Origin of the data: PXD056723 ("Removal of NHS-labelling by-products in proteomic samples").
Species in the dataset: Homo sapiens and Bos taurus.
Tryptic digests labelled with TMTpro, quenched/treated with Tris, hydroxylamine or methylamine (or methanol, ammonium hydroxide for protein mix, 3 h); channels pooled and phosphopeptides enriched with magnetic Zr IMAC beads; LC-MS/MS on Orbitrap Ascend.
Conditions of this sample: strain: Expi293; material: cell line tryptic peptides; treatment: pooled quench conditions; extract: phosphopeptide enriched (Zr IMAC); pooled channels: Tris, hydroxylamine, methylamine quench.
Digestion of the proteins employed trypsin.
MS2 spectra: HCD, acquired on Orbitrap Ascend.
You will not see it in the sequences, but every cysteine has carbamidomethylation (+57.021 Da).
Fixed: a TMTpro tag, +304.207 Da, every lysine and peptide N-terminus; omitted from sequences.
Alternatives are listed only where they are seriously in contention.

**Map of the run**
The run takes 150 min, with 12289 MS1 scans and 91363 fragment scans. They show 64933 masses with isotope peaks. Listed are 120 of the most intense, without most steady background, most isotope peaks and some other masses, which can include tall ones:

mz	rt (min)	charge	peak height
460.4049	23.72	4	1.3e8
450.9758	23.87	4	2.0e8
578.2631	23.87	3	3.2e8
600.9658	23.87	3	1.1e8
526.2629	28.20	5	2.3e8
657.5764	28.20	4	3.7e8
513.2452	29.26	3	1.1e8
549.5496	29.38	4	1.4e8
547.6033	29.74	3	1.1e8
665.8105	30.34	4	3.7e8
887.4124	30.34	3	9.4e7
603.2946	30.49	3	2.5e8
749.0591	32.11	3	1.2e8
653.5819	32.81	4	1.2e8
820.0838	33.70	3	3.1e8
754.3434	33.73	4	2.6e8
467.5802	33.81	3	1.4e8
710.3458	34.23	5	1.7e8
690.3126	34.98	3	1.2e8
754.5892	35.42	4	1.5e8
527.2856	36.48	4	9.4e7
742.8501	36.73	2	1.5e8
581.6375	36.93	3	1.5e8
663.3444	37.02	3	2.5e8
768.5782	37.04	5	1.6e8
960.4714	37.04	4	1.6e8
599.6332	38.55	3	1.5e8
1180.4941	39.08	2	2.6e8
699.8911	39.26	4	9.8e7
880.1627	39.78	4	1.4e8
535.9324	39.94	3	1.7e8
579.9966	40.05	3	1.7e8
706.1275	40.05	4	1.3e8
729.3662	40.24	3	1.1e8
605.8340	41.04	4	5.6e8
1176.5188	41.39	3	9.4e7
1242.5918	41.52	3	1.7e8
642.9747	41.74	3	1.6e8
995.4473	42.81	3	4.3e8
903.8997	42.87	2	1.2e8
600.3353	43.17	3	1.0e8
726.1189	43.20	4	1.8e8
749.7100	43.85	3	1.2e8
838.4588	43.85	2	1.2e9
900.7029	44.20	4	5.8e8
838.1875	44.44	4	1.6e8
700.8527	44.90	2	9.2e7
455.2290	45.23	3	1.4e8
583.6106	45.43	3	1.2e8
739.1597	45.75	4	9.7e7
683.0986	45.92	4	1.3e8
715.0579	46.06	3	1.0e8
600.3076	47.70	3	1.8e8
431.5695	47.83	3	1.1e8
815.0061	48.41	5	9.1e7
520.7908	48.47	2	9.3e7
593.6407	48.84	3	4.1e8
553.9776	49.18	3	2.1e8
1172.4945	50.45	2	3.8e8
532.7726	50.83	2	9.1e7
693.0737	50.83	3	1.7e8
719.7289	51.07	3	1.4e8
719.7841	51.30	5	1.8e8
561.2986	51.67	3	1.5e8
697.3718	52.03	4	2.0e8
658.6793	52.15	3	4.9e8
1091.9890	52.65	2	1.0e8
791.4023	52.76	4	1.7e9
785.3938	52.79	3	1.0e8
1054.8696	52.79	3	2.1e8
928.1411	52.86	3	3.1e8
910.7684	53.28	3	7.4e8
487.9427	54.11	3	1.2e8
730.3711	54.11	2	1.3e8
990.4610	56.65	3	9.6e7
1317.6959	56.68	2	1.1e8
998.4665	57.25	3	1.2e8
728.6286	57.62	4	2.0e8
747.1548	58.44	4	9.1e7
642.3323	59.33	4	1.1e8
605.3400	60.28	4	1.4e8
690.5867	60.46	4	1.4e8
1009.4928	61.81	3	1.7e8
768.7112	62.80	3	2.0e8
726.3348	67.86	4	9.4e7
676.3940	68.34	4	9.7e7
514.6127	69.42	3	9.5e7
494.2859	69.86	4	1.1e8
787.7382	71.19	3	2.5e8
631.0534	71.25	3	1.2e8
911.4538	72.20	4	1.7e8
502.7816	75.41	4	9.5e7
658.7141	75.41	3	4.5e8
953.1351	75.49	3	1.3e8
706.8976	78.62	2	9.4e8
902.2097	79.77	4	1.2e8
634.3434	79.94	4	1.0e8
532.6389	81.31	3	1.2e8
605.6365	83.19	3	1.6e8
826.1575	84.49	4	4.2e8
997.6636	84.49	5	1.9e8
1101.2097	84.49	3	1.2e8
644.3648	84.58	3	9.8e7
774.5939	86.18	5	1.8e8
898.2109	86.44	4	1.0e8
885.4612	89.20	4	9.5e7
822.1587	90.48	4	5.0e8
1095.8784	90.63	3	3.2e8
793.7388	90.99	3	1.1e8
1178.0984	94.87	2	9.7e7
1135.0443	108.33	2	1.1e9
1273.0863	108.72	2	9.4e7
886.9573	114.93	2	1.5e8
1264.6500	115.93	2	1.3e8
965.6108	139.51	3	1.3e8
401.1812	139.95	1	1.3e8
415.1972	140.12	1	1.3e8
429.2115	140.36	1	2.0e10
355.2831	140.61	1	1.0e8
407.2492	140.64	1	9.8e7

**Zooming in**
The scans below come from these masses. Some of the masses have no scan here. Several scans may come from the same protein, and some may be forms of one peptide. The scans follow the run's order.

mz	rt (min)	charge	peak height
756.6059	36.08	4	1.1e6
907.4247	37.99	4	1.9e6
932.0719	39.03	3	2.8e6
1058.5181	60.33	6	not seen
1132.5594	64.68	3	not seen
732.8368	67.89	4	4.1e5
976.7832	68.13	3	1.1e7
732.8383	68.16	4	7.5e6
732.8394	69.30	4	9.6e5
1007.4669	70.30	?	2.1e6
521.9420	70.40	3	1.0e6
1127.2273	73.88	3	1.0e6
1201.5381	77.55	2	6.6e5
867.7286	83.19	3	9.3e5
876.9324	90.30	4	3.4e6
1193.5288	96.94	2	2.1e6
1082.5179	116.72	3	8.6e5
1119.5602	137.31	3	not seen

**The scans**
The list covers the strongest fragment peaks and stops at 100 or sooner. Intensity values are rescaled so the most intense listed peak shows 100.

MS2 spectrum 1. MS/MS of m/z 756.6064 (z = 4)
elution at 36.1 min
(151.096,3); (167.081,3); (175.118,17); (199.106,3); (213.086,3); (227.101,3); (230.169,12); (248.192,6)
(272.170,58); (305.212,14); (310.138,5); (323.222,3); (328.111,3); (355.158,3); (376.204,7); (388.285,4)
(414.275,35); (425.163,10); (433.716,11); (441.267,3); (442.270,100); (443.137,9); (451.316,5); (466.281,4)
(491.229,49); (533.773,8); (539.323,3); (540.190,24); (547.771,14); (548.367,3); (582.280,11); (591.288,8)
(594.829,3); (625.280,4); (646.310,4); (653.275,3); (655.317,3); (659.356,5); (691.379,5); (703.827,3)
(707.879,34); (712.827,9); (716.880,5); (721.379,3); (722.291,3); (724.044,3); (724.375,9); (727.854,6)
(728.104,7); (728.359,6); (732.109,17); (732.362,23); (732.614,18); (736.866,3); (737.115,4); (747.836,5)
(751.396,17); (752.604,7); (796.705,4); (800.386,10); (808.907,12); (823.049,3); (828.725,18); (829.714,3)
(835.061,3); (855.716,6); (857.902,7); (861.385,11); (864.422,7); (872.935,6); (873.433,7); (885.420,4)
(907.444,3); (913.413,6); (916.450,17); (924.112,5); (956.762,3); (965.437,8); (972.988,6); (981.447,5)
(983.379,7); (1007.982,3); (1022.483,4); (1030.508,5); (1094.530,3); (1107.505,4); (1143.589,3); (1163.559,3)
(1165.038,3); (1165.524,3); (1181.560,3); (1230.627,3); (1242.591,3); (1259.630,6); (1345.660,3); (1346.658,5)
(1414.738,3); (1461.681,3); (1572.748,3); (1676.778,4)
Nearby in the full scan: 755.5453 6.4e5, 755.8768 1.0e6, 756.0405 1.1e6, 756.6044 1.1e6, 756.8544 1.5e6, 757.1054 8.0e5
Assigned peaks: 175.12 is y1; 199.11 is internal-PE-CO; 213.09 is internal-PD; 227.10 is internal-PE; 272.17 is y2; 305.21 is cleaved tag; 310.14 is internal-PPD; 328.11 is internal-PDD; 355.16 is internal-PEQ; 376.20 is b4(2+); 414.28 is a1; 425.16 is internal-PPDD; 433.72 is b5(2+); 442.27 is b1; 443.14 is internal-PDDD; 466.28 is y6-H3PO4(2+); 491.23 is b6(2+); 539.32 is b2; 540.19 is internal-PPDDD; 547.77 is b7(2+); 582.28 is b8-H2O(2+); 591.29 is b8(2+); 594.83 is y8-H3PO4(2+); 646.31 is b9-H2O(2+); 653.28 is internal-PPDDDL; 655.32 is b9(2+); 659.36 is y9-H3PO4(2+); 703.83 is b10-H2O(2+); 707.88 is y10-H3PO4(2+); 712.83 is b10(2+); 732.11 is prec-H3PO4(4+); 732.36 is prec-H3PO4(4+) iso1; 732.61 is prec-H3PO4(4+) iso2; 747.84 is b11-NH3(2+); 751.40 is b4; 800.39 is y11(2+); 808.91 is y12-H3PO4(2+); 857.90 is y12(2+); 861.39 is y20(3+); 872.94 is y13-H3PO4(2+); 873.43 is y13-H3PO4(2+) iso1; 913.41 is y13-NH3(2+); 916.45 is y14-H3PO4(2+); 965.44 is y14(2+); 972.99 is y15-H3PO4(2+); 981.45 is b6; 1030.51 is y16-H3PO4(2+); 1094.53 is b7; 1163.56 is b8-H2O; 1181.56 is b8; 1242.59 is y20-H3PO4(2+); 1414.74 is y10-H3PO4
Suggested sequence: HPPDDDLSQDSPEQEASKS(ph)PR
Probability: 90%
Other contenders: HPPDDDLSQDSPEQEAS(ph)KSPR [5%]
The fragments leave the site open.

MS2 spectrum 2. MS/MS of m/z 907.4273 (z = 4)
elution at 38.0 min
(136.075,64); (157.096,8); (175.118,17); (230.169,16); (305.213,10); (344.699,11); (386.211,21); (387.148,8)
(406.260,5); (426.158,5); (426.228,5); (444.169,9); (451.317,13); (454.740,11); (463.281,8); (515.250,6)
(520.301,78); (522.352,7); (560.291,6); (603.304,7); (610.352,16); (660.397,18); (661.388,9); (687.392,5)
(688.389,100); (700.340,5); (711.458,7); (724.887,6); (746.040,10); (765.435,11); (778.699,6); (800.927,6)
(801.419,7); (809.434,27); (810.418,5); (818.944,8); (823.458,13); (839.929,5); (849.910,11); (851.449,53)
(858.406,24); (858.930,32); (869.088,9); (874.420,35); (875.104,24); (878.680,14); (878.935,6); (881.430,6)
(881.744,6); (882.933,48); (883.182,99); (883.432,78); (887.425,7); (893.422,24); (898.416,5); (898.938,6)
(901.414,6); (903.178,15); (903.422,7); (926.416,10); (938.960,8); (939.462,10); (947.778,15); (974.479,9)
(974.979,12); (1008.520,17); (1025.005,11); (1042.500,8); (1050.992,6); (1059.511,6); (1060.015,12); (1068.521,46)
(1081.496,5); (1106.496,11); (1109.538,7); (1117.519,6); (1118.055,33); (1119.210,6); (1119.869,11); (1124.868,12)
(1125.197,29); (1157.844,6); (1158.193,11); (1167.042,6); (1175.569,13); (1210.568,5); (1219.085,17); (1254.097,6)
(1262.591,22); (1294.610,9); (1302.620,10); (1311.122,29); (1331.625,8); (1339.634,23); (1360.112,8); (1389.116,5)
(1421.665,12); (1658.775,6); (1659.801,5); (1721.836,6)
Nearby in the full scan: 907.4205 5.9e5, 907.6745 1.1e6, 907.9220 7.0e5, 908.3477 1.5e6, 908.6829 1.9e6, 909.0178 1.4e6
Assigned peaks: 136.08 is Y immonium; 175.12 is y1; 305.21 is cleaved tag; 386.21 is y3; 387.15 is internal-PSSD; 406.26 is b1; 463.28 is b2; 515.25 is y4; 520.30 is b3; 560.29 is y11(3+); 603.30 is y12(3+); 660.40 is a5; 688.39 is b5; 724.89 is y9(2+); 823.46 is a6; 839.93 is y11(2+); 851.45 is b6; 882.93 is prec-H3PO4(4+); 883.18 is prec-H3PO4(4+) iso1; 883.43 is prec-H3PO4(4+) iso2; 903.18 is prec-NH3(4+); 903.42 is prec-NH3(4+) iso1; 938.96 is y13-H3PO4(2+); 939.46 is y13-H3PO4(2+) iso1; 974.48 is y14-H3PO4(2+); 974.98 is y14-H3PO4(2+) iso1; 1025.01 is y15-H3PO4(2+); 1068.52 is y16-H3PO4(2+); 1117.52 is y16(2+); 1118.06 is y17-H3PO4(2+); 1167.04 is y17(2+); 1175.57 is y18-H3PO4(2+); 1219.09 is y19-H3PO4(2+); 1262.59 is y20-H3PO4(2+); 1294.61 is b11; 1311.12 is y21-H3PO4(2+); 1339.63 is y22-H3PO4(2+); 1360.11 is y21(2+); 1721.84 is b16-H3PO4
Suggested sequence: TGGPAYGPSSDVSTAS(ph)ETESEKREEPNR
Probability: 90%
Other contenders: none

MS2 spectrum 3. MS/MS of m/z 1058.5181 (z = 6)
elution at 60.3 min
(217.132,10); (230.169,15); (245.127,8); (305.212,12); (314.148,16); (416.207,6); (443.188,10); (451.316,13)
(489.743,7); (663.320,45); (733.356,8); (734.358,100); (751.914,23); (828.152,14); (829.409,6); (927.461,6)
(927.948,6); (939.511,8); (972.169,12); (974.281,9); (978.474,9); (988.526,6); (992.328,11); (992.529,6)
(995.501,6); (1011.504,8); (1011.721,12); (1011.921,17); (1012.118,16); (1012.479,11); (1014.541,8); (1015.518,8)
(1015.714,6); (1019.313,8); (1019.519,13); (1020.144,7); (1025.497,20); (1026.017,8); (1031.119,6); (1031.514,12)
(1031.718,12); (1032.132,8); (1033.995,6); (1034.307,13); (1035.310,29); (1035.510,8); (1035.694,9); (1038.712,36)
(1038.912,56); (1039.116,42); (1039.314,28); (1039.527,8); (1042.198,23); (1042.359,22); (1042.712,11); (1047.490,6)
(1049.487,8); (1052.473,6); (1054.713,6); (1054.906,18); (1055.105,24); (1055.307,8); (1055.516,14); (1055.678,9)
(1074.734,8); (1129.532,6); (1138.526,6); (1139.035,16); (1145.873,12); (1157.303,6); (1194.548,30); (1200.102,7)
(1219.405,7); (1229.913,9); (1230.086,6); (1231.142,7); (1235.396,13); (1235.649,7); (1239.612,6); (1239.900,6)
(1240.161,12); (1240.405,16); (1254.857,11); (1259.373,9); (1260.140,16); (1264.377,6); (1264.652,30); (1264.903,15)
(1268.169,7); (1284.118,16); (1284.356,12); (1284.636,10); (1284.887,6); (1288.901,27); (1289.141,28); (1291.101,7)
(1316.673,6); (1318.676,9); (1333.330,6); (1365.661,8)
Assigned peaks: -
Suggested sequence: unknown

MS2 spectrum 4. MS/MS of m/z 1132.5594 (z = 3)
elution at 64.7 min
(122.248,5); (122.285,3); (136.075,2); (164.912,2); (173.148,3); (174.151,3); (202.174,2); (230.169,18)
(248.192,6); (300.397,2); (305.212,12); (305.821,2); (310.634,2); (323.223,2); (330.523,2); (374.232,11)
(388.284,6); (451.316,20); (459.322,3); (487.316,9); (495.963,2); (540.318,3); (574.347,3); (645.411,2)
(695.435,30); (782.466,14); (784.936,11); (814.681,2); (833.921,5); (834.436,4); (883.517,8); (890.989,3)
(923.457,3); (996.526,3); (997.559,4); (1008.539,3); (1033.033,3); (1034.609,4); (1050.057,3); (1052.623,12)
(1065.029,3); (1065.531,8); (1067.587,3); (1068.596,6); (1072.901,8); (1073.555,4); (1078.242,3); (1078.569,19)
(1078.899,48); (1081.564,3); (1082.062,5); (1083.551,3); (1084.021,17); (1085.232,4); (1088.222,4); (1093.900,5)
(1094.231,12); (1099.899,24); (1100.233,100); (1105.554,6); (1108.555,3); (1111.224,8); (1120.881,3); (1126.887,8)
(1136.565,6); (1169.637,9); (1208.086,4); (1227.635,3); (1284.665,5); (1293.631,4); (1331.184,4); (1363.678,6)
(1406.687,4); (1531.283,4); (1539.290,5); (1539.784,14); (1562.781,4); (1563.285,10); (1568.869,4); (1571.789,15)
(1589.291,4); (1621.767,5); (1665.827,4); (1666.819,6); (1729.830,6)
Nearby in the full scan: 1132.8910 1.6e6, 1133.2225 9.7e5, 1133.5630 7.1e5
Assigned peaks: 305.21 is cleaved tag; 451.32 is y1; 487.32 is b2-H3PO4; 574.35 is b3-H3PO4; 695.44 is y3; 782.47 is y4; 784.94 is b10-H3PO4(2+); 833.92 is b10(2+); 883.52 is y5; 997.56 is y6; 1065.03 is b15-H3PO4(2+); 1068.60 is y7; 1081.56 is y14(2+); 1082.06 is y14(2+) iso1; 1099.90 is prec-H3PO4(3+); 1111.22 is prec-CH4SO(3+); 1126.89 is prec-NH3(3+); 1136.57 is b9-H3PO4; 1169.64 is y8; 1208.09 is b18-H3PO4(2+); 1284.67 is y9; 1568.87 is b10-H3PO4; 1665.83 is y13-CH4SO; 1666.82 is y13-CH4SO iso1; 1729.83 is y13
Suggested sequence: S(ph)ISGTSTSEKPNSM(ox)DTANTSPFK
Probability: 90%
Other contenders: none

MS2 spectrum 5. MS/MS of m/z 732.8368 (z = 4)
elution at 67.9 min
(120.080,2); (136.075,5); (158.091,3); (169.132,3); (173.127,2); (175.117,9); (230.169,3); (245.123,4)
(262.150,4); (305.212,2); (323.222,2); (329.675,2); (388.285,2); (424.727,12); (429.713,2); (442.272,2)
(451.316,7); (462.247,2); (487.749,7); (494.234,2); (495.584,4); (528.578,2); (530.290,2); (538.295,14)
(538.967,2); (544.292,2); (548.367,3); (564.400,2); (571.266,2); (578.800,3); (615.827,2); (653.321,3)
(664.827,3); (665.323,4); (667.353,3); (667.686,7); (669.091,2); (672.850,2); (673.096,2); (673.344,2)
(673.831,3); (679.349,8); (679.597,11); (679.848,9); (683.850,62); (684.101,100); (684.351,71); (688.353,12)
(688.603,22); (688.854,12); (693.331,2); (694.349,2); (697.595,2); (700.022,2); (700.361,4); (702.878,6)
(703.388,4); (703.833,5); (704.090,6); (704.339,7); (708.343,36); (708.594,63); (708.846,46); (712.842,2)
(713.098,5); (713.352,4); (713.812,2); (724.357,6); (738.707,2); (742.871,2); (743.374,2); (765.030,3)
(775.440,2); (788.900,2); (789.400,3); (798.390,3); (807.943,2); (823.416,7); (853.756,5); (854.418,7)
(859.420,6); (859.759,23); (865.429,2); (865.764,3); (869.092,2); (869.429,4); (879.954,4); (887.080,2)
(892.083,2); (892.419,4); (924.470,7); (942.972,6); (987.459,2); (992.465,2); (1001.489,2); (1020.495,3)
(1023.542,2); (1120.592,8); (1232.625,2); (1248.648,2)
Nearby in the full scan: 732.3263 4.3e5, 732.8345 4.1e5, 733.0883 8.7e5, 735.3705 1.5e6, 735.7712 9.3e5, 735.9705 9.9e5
Assigned peaks: 136.08 is Y immonium; 158.09 is y1-NH3; 175.12 is y1; 245.12 is y2-NH3; 262.15 is y2; 305.21 is cleaved tag; 424.73 is b5(2+); 487.75 is b7-H3PO4(2+); 538.30 is y4; 544.29 is b8-H3PO4(2+); 615.83 is y11-H2O(2+); 653.32 is y5; 702.88 is y12(2+); 708.34 is prec-H3PO4(4+); 708.59 is prec-H3PO4(4+) iso1; 708.85 is prec-H3PO4(4+) iso2; 713.81 is b11-H3PO4(2+); 724.36 is y6; 788.90 is y14(2+); 789.40 is y14(2+) iso1; 823.42 is y7; 879.95 is y16-H3PO4(2+); 924.47 is y8; 1023.54 is y9; 1120.59 is y10; 1248.65 is y11
Suggested sequence: GNRTDGS(ph)IS(ph)GDRQPVTVADYISR
Probability: 95%
Other contenders: GNRT(ph)DGSIS(ph)GDRQPVTVADYISR [5%]
The fragments leave the site open.

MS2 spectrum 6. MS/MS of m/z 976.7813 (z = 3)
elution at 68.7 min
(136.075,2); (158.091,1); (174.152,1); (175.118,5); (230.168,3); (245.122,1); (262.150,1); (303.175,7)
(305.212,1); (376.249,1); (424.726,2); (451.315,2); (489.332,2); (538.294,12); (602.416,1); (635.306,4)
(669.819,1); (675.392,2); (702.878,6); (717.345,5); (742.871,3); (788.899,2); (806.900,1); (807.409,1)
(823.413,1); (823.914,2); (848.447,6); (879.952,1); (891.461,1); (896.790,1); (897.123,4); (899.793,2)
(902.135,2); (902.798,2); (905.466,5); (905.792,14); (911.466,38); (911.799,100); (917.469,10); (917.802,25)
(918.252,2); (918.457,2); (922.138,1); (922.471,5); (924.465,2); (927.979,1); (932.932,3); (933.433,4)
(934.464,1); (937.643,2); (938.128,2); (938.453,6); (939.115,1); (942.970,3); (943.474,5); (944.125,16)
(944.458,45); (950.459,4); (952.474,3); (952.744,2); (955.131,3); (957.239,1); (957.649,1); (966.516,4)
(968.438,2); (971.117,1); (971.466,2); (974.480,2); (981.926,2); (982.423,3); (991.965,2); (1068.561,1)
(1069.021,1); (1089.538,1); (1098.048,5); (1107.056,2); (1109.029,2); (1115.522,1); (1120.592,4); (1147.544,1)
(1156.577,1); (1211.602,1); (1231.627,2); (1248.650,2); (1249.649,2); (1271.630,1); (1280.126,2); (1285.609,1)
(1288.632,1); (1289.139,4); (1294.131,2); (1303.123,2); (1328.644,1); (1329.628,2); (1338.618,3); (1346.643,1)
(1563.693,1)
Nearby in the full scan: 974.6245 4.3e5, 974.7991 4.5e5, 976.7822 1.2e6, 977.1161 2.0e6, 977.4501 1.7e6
The same neutral mass as scan 5, in a different charge state. Recurring here: scan 5's y1, y2, y4, y8, y10, y11, y12(2+) and y14(2+).
Assigned peaks: 136.08 is Y immonium; 158.09 is y1-NH3; 175.12 is y1; 245.12 is y2-NH3; 262.15 is y2; 305.21 is cleaved tag; 424.73 is b5(2+); 538.29 is y4; 635.31 is y5-H2O; 702.88 is y12(2+); 788.90 is y14(2+); 823.41 is y15-H3PO4(2+); 823.91 is y15-H3PO4(2+) iso1; 848.45 is b5; 879.95 is y16-H3PO4(2+); 905.47 is b6; 924.47 is y8; 944.13 is prec-H3PO4(3+); 944.46 is prec-H3PO4(3+) iso1; 971.12 is prec-NH3(3+); 974.48 is b7-H3PO4; 991.97 is y18-H3PO4(2+); 1089.54 is b18-H3PO4(2+); 1120.59 is y10; 1231.63 is y11-NH3; 1248.65 is y11; 1249.65 is y11 iso1
Suggested sequence: GNRTDGS(ph)IS(ph)GDRQPVTVADYISR
Probability: 99%
Other contenders: none

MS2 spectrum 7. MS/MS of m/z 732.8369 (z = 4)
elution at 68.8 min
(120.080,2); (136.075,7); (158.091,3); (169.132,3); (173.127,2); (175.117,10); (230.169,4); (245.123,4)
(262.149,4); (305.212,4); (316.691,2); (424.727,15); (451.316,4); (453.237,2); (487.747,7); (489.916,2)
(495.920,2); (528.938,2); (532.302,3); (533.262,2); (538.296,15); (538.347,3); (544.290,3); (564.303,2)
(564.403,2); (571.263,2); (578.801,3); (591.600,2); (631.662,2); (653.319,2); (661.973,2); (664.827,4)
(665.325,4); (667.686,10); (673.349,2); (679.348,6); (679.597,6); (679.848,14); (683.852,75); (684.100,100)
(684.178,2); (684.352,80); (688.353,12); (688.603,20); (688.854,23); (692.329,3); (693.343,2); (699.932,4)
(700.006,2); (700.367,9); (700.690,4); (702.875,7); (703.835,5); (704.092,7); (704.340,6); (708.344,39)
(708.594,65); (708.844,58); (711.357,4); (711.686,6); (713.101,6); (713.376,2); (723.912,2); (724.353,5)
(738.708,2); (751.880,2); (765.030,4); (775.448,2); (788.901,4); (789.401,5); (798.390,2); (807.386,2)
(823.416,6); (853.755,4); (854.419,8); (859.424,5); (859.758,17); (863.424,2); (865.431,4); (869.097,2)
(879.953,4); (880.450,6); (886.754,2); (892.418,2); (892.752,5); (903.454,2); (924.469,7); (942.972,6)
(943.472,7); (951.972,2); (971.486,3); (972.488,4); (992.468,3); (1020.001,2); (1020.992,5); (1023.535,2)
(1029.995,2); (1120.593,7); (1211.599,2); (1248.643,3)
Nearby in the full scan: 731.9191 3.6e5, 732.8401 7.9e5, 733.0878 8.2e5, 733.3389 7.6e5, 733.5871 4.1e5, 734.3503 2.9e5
The same precursor as scan 5. The peaks in common include scan 5's y6, y7, y8, y9, y10, y11, y12(2+) and y14(2+).
Assigned peaks: 136.08 is Y immonium; 158.09 is y1-NH3; 175.12 is y1; 245.12 is y2-NH3; 262.15 is y2; 305.21 is cleaved tag; 316.69 is b3(2+); 424.73 is b5(2+); 453.24 is b6(2+); 487.75 is b7-H3PO4(2+); 538.30 is y4; 544.29 is b8-H3PO4(2+); 653.32 is y5; 702.88 is y12(2+); 708.34 is prec-H3PO4(4+); 708.59 is prec-H3PO4(4+) iso1; 708.84 is prec-H3PO4(4+) iso2; 724.35 is y6; 751.88 is y13-NH3(2+); 788.90 is y14(2+); 789.40 is y14(2+) iso1; 823.42 is y7; 879.95 is y16-H3PO4(2+); 880.45 is y16-H3PO4(2+) iso1; 924.47 is y8; 1023.54 is y9; 1120.59 is y10; 1248.64 is y11
Suggested sequence: GNRTDGS(ph)IS(ph)GDRQPVTVADYISR
Probability: 98%
Other contenders: none

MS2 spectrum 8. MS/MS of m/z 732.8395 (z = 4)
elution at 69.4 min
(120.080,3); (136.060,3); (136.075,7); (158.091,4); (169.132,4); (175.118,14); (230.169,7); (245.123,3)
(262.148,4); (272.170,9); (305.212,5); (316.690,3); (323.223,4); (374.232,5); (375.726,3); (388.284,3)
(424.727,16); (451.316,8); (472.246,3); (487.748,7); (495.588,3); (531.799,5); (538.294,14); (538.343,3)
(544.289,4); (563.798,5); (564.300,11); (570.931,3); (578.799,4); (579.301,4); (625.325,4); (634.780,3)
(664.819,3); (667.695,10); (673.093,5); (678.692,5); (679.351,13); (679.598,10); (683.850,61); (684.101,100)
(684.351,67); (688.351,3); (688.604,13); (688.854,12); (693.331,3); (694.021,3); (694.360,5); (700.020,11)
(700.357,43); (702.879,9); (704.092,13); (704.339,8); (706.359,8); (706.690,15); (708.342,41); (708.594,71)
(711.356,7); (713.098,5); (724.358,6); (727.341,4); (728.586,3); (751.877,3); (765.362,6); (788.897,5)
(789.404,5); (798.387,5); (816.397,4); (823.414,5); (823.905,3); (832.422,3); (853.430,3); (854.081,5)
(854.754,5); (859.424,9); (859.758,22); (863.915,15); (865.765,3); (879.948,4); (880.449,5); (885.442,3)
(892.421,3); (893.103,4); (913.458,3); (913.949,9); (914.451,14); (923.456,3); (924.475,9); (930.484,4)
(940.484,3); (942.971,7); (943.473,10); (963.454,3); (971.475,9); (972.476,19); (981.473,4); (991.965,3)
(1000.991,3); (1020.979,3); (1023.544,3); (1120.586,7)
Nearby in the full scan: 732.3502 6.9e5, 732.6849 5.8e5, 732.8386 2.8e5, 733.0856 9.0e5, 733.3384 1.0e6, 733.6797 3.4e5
Same neutral mass as scan 6, in a different charge state. Recurring here: scan 6's b5(2+), y1, y2, y4, y8, y10, y12(2+) and y14(2+).
Assigned peaks: 136.08 is Y immonium; 158.09 is y1-NH3; 175.12 is y1; 245.12 is y2-NH3; 262.15 is y2; 305.21 is cleaved tag; 316.69 is b3(2+); 424.73 is b5(2+); 487.75 is b7-H3PO4(2+); 538.29 is y4; 544.29 is b8-H3PO4(2+); 694.36 is y12-NH3(2+); 702.88 is y12(2+); 708.34 is prec-H3PO4(4+); 708.59 is prec-H3PO4(4+) iso1; 724.36 is y6; 728.59 is prec-NH3(4+); 751.88 is y13-NH3(2+); 788.90 is y14(2+); 789.40 is y14(2+) iso1; 823.41 is y15-H3PO4(2+); 879.95 is y16-H3PO4(2+); 880.45 is y16-H3PO4(2+) iso1; 924.48 is y8; 963.45 is y17-H3PO4(2+); 991.97 is y18-H3PO4(2+); 1023.54 is y9; 1120.59 is y10
Suggested sequence: GNRTDGS(ph)IS(ph)GDRQPVTVADYISR
Probability: 98%
Other contenders: none

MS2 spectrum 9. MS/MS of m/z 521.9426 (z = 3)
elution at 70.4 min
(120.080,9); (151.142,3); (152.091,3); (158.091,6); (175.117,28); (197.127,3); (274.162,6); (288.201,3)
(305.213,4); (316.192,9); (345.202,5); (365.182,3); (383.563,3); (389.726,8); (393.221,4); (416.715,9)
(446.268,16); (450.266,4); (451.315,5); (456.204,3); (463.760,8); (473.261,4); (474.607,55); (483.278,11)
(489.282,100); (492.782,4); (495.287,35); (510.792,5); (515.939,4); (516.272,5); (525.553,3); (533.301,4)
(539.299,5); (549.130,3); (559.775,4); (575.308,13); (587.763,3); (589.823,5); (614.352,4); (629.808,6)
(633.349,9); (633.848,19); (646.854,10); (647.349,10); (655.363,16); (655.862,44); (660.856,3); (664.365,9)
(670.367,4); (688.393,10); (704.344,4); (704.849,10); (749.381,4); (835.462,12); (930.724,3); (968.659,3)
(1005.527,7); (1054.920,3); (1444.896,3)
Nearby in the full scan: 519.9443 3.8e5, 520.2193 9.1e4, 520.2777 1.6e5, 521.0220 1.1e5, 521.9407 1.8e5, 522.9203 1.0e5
Assigned peaks: 120.08 is F immonium; 158.09 is y1-NH3; 175.12 is y1; 288.20 is y2; 305.21 is cleaved tag; 316.19 is b3-H3PO4(2+); 365.18 is b3(2+); 389.73 is b4-H3PO4(2+); 446.27 is y4; 489.28 is prec-H3PO4(3+); 510.79 is b6-H3PO4(2+); 515.94 is prec-H2O(3+); 516.27 is prec-NH3(3+); 539.30 is b7-H3PO4(2+); 559.78 is b6(2+); 575.31 is y5; 589.82 is b8-H3PO4(2+); 629.81 is b8-H2O(2+); 688.39 is y6; 835.46 is y7; 1005.53 is y9-H3PO4
Suggested sequence: RTS(ph)FLEGTLR
Probability: 80%
Other contenders: RT(ph)SFLEGTLR [20%]
The fragments leave the site open.

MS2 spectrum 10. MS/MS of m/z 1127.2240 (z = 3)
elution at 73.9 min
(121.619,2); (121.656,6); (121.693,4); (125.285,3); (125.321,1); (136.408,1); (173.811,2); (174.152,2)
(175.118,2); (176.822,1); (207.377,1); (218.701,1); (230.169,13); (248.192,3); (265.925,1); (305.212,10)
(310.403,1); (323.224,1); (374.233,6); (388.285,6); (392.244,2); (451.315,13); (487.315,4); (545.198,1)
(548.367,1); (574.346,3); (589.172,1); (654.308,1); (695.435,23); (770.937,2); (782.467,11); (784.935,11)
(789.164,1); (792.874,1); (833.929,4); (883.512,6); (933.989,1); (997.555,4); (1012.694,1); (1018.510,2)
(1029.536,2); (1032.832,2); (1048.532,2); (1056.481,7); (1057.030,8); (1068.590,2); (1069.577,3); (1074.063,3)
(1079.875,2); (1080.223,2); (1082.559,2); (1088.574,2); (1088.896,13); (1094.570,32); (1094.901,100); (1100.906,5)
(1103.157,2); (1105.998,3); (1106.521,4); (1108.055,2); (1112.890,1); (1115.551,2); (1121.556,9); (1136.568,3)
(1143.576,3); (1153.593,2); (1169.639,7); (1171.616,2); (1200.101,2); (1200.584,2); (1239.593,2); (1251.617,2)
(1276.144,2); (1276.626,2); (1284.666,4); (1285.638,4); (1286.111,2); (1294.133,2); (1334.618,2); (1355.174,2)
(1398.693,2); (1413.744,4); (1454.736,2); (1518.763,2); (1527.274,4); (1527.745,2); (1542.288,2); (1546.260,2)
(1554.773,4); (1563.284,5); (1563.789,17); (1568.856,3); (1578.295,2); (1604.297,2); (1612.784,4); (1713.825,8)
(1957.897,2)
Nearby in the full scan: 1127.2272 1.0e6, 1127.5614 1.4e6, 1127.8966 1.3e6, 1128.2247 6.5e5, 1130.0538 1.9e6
Relative to scan 4, the neutral mass is about 16.01 Da lighter. The peaks in common include scan 4's y1, y3, y4, y5, y6, y7, y8 and y9. Shifted by that mass: that scan's y13 to 1713.83.
Assigned peaks: 305.21 is cleaved tag; 451.32 is y1; 487.32 is b2-H3PO4; 545.20 is internal-PNSMD; 574.35 is b3-H3PO4; 654.31 is b3-H2O; 695.44 is y3; 782.47 is y4; 784.94 is b10-H3PO4(2+); 833.93 is b10(2+); 883.51 is y5; 997.56 is y6; 1057.03 is b15-H3PO4(2+); 1068.59 is y7; 1094.57 is prec-H3PO4(3+); 1094.90 is prec-H3PO4(3+) iso1; 1121.56 is prec-NH3(3+); 1136.57 is b9-H3PO4; 1169.64 is y8; 1200.10 is b18-H3PO4(2+); 1284.67 is y9; 1294.13 is b20-H3PO4(2+); 1334.62 is b20-NH3(2+); 1454.74 is y22(2+); 1568.86 is b10-H3PO4; 1713.83 is y13
Suggested sequence: S(ph)ISGTSTSEKPNSMDTANTSPFK
Probability: 80%
Other contenders: SIS(ph)GTSTSEKPNSMDTANTSPFK [10%]
The fragments leave the site open.

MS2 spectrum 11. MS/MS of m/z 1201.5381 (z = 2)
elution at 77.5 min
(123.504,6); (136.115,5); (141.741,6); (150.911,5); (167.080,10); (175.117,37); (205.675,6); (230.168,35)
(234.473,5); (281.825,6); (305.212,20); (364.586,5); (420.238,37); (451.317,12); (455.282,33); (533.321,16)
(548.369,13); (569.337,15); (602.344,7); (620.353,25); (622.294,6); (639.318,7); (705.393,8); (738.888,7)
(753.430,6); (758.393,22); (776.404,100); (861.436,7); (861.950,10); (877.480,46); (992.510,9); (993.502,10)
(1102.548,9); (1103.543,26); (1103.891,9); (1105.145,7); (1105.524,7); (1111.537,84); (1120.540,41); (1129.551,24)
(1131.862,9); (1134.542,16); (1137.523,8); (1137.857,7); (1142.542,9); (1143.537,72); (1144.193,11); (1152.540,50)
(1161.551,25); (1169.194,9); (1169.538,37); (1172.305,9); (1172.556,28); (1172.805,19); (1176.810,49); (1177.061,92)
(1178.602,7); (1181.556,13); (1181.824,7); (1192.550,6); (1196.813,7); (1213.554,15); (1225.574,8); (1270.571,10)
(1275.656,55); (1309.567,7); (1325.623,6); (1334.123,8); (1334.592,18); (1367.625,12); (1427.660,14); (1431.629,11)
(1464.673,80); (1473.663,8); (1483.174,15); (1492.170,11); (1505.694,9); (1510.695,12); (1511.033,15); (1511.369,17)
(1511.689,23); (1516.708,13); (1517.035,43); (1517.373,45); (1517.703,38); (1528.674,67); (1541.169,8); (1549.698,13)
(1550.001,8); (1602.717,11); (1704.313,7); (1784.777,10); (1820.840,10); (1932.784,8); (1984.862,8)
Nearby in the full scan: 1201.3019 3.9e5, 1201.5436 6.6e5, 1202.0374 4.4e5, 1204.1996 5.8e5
Assigned peaks: 175.12 is y1; 305.21 is cleaved tag; 420.24 is b1; 533.32 is b2; 602.34 is b3-H2O; 620.35 is b3; 639.32 is y5-CH4SO; 776.40 is b5-H3PO4; 1152.54 is prec-H3PO4(2+); 1169.54 is prec-CH4SO(2+); 1213.55 is y10-CH4SO; 1270.57 is y11-CH4SO; 1334.59 is y11; 1367.63 is b10-H2O; 1431.63 is y12; 1464.67 is y13-CH4SO; 1528.67 is y13
Suggested sequence: DLSSS(ph)PPGPYGQEM(ox)YAFR
Probability: 60%
Other contenders: DLSS(ph)SPPGPYGQEM(ox)YAFR [30%]
The fragments leave the site open.

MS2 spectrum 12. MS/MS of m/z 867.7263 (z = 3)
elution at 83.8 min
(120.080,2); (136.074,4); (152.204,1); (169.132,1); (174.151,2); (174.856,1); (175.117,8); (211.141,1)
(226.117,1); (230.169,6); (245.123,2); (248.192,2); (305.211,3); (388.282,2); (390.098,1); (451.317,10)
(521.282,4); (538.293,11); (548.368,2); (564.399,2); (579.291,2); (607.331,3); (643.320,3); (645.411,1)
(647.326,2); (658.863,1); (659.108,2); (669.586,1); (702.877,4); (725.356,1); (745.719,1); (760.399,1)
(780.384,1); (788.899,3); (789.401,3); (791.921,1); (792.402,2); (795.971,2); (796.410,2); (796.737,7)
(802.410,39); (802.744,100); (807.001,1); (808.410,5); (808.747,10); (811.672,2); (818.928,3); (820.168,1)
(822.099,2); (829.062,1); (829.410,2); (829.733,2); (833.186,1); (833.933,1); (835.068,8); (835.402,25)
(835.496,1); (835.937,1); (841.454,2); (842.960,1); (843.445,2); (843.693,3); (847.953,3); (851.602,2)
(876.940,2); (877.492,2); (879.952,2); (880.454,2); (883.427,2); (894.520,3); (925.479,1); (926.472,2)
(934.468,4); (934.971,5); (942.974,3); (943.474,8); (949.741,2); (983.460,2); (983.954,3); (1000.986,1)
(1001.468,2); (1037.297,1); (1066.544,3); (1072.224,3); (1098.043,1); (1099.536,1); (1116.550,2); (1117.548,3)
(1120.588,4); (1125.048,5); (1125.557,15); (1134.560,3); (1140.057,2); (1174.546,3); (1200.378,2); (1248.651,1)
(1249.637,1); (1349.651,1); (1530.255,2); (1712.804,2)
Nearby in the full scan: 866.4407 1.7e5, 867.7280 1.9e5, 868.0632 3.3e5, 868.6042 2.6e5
Relative to scan 5, the neutral mass is about 327.16 Da lighter. The peaks in common include scan 5's y1, y4, y10, y11, y12(2+) and y14(2+).
Assigned peaks: 136.07 is Y immonium; 175.12 is y1; 245.12 is y2-NH3; 305.21 is cleaved tag; 521.28 is b2; 538.29 is y4; 647.33 is b4-H3PO4; 702.88 is y12(2+); 760.40 is y13(2+); 780.38 is y14-NH3(2+); 788.90 is y14(2+); 789.40 is y14(2+) iso1; 835.07 is prec-H3PO4(3+); 879.95 is y16-H3PO4(2+); 880.45 is y16-H3PO4(2+) iso1; 983.46 is b16-H3PO4(2+); 983.95 is b16-H3PO4(2+) iso1; 1120.59 is y10; 1248.65 is y11
Suggested sequence: TDGS(ph)IS(ph)GDRQPVTVADYISR
Probability: 85%
Other contenders: none

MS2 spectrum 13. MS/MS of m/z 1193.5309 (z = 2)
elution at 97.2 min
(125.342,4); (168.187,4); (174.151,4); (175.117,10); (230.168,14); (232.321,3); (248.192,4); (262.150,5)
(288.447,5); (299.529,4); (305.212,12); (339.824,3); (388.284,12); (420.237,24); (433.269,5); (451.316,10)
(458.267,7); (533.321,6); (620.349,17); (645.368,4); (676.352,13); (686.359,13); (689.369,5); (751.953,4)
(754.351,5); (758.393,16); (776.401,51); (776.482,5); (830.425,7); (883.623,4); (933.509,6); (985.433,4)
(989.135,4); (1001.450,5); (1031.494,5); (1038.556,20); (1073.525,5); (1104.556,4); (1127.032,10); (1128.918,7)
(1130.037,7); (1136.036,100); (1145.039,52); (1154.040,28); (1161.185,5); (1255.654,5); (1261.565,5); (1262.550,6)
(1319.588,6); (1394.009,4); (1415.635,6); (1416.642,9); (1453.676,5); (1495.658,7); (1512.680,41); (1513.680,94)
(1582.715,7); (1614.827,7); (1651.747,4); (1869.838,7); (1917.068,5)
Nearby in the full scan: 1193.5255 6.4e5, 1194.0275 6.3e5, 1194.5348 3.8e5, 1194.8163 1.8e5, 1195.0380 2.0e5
Assigned peaks: 175.12 is y1; 305.21 is cleaved tag; 420.24 is b1; 533.32 is b2; 620.35 is b3; 689.37 is b4-H2O; 776.40 is b5-H3PO4; 1001.45 is y8; 1261.57 is y10; 1415.64 is y12; 1416.64 is y12 iso1; 1495.66 is y13-NH3; 1512.68 is y13
Suggested sequence: DLSSS(ph)PPGPYGQEMYAFR
Probability: 75%
Other contenders: DLSS(ph)SPPGPYGQEMYAFR [15%]
The fragments leave the site open.

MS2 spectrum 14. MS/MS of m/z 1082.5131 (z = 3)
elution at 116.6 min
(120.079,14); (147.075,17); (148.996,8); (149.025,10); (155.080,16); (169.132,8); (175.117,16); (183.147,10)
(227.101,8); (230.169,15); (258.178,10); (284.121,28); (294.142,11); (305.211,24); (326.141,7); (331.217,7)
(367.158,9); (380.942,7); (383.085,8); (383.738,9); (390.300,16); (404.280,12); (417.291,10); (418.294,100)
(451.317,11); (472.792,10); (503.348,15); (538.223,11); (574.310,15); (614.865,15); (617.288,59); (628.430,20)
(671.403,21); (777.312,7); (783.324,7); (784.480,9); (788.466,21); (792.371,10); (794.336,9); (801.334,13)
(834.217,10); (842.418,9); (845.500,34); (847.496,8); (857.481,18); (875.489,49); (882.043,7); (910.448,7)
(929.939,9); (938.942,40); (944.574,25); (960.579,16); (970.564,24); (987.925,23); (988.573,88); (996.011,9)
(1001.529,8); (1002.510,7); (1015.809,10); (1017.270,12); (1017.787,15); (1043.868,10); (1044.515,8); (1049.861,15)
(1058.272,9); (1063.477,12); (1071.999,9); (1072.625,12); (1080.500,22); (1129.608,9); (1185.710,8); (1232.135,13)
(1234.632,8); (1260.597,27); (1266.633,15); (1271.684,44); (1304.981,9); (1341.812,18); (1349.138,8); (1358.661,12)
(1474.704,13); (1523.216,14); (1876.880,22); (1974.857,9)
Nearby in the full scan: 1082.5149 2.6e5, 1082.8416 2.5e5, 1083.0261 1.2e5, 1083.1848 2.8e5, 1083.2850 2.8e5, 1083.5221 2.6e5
Assigned peaks: 120.08 is F immonium; 147.08 is y1; 155.08 is internal-PG; 227.10 is internal-EP; 284.12 is internal-PGE; 294.14 is y2; 305.21 is cleaved tag; 326.14 is internal-PGNG; 390.30 is a1; 418.29 is b1; 538.22 is internal-PGNGPD; 617.29 is y5; 628.43 is b3; 788.47 is b4; 847.50 is a5; 857.48 is b5-H2O; 875.49 is b5; 938.94 is y17-H3PO4(2+); 960.58 is a6; 970.56 is b6-H2O; 987.93 is y17(2+); 988.57 is b6; 1049.86 is prec-H3PO4(3+); 1080.50 is y20-H3PO4(2+); 1271.68 is b9; 1876.88 is y17-H3PO4; 1974.86 is y17
Suggested sequence: LPLCSLPGEPGNGPDQQLQRS(ph)PPEFQ
Probability: 90%
Other contenders: none

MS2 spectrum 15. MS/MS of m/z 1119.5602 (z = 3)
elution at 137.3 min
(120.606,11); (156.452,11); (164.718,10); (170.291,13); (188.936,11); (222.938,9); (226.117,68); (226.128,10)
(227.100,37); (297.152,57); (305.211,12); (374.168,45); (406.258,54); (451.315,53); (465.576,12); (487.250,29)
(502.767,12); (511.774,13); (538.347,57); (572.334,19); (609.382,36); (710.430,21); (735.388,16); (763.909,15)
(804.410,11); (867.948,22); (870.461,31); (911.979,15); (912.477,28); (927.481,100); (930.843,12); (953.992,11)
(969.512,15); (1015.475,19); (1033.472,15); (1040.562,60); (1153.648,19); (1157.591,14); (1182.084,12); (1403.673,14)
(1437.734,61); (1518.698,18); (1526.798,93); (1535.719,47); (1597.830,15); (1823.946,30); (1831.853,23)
Assigned peaks: -
Suggested sequence: not identified

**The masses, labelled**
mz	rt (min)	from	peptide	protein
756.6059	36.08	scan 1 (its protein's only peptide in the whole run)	HPPDDDLSQDSPEQEASKS(ph)PR (site uncertain)	FOXJ2 (rests on one peptide)
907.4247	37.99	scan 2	TGGPAYGPSSDVSTAS(ph)ETESEKREEPNR	FXR2
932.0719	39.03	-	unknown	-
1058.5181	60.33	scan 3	unknown	-
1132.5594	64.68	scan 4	S(ph)ISGTSTSEKPNSM(ox)DTANTSPFK	RASAL2 (or a close relative)
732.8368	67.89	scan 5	GNRTDGS(ph)IS(ph)GDRQPVTVADYISR (site uncertain)	FXR2
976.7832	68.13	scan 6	GNRTDGS(ph)IS(ph)GDRQPVTVADYISR	FXR2
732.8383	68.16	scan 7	GNRTDGS(ph)IS(ph)GDRQPVTVADYISR	FXR2
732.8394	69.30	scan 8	GNRTDGS(ph)IS(ph)GDRQPVTVADYISR	FXR2
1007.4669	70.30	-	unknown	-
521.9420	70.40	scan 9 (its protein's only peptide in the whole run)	RTS(ph)FLEGTLR (site uncertain)	MYO10 (rests on one peptide)
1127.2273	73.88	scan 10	S(ph)ISGTSTSEKPNSMDTANTSPFK (site uncertain)	RASAL2 (or a close relative)
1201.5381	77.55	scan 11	DLSSS(ph)PPGPYGQEM(ox)YAFR (site uncertain)	PRKAB2
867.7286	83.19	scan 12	TDGS(ph)IS(ph)GDRQPVTVADYISR	FXR2
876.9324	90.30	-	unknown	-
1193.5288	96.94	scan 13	DLSSS(ph)PPGPYGQEMYAFR (site uncertain)	PRKAB2
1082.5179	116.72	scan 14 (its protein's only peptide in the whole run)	LPLCSLPGEPGNGPDQQLQRS(ph)PPEFQ	ATXN7L3B (rests on one peptide)
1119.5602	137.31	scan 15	unknown	-

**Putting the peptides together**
- Scans 2, 5, 6, 7, 8 and 12: 3 peptides of RNA-binding protein FXR2 (FXR2, P51116). These scans cover residues 438-465 and 595-617 of its 673 residues.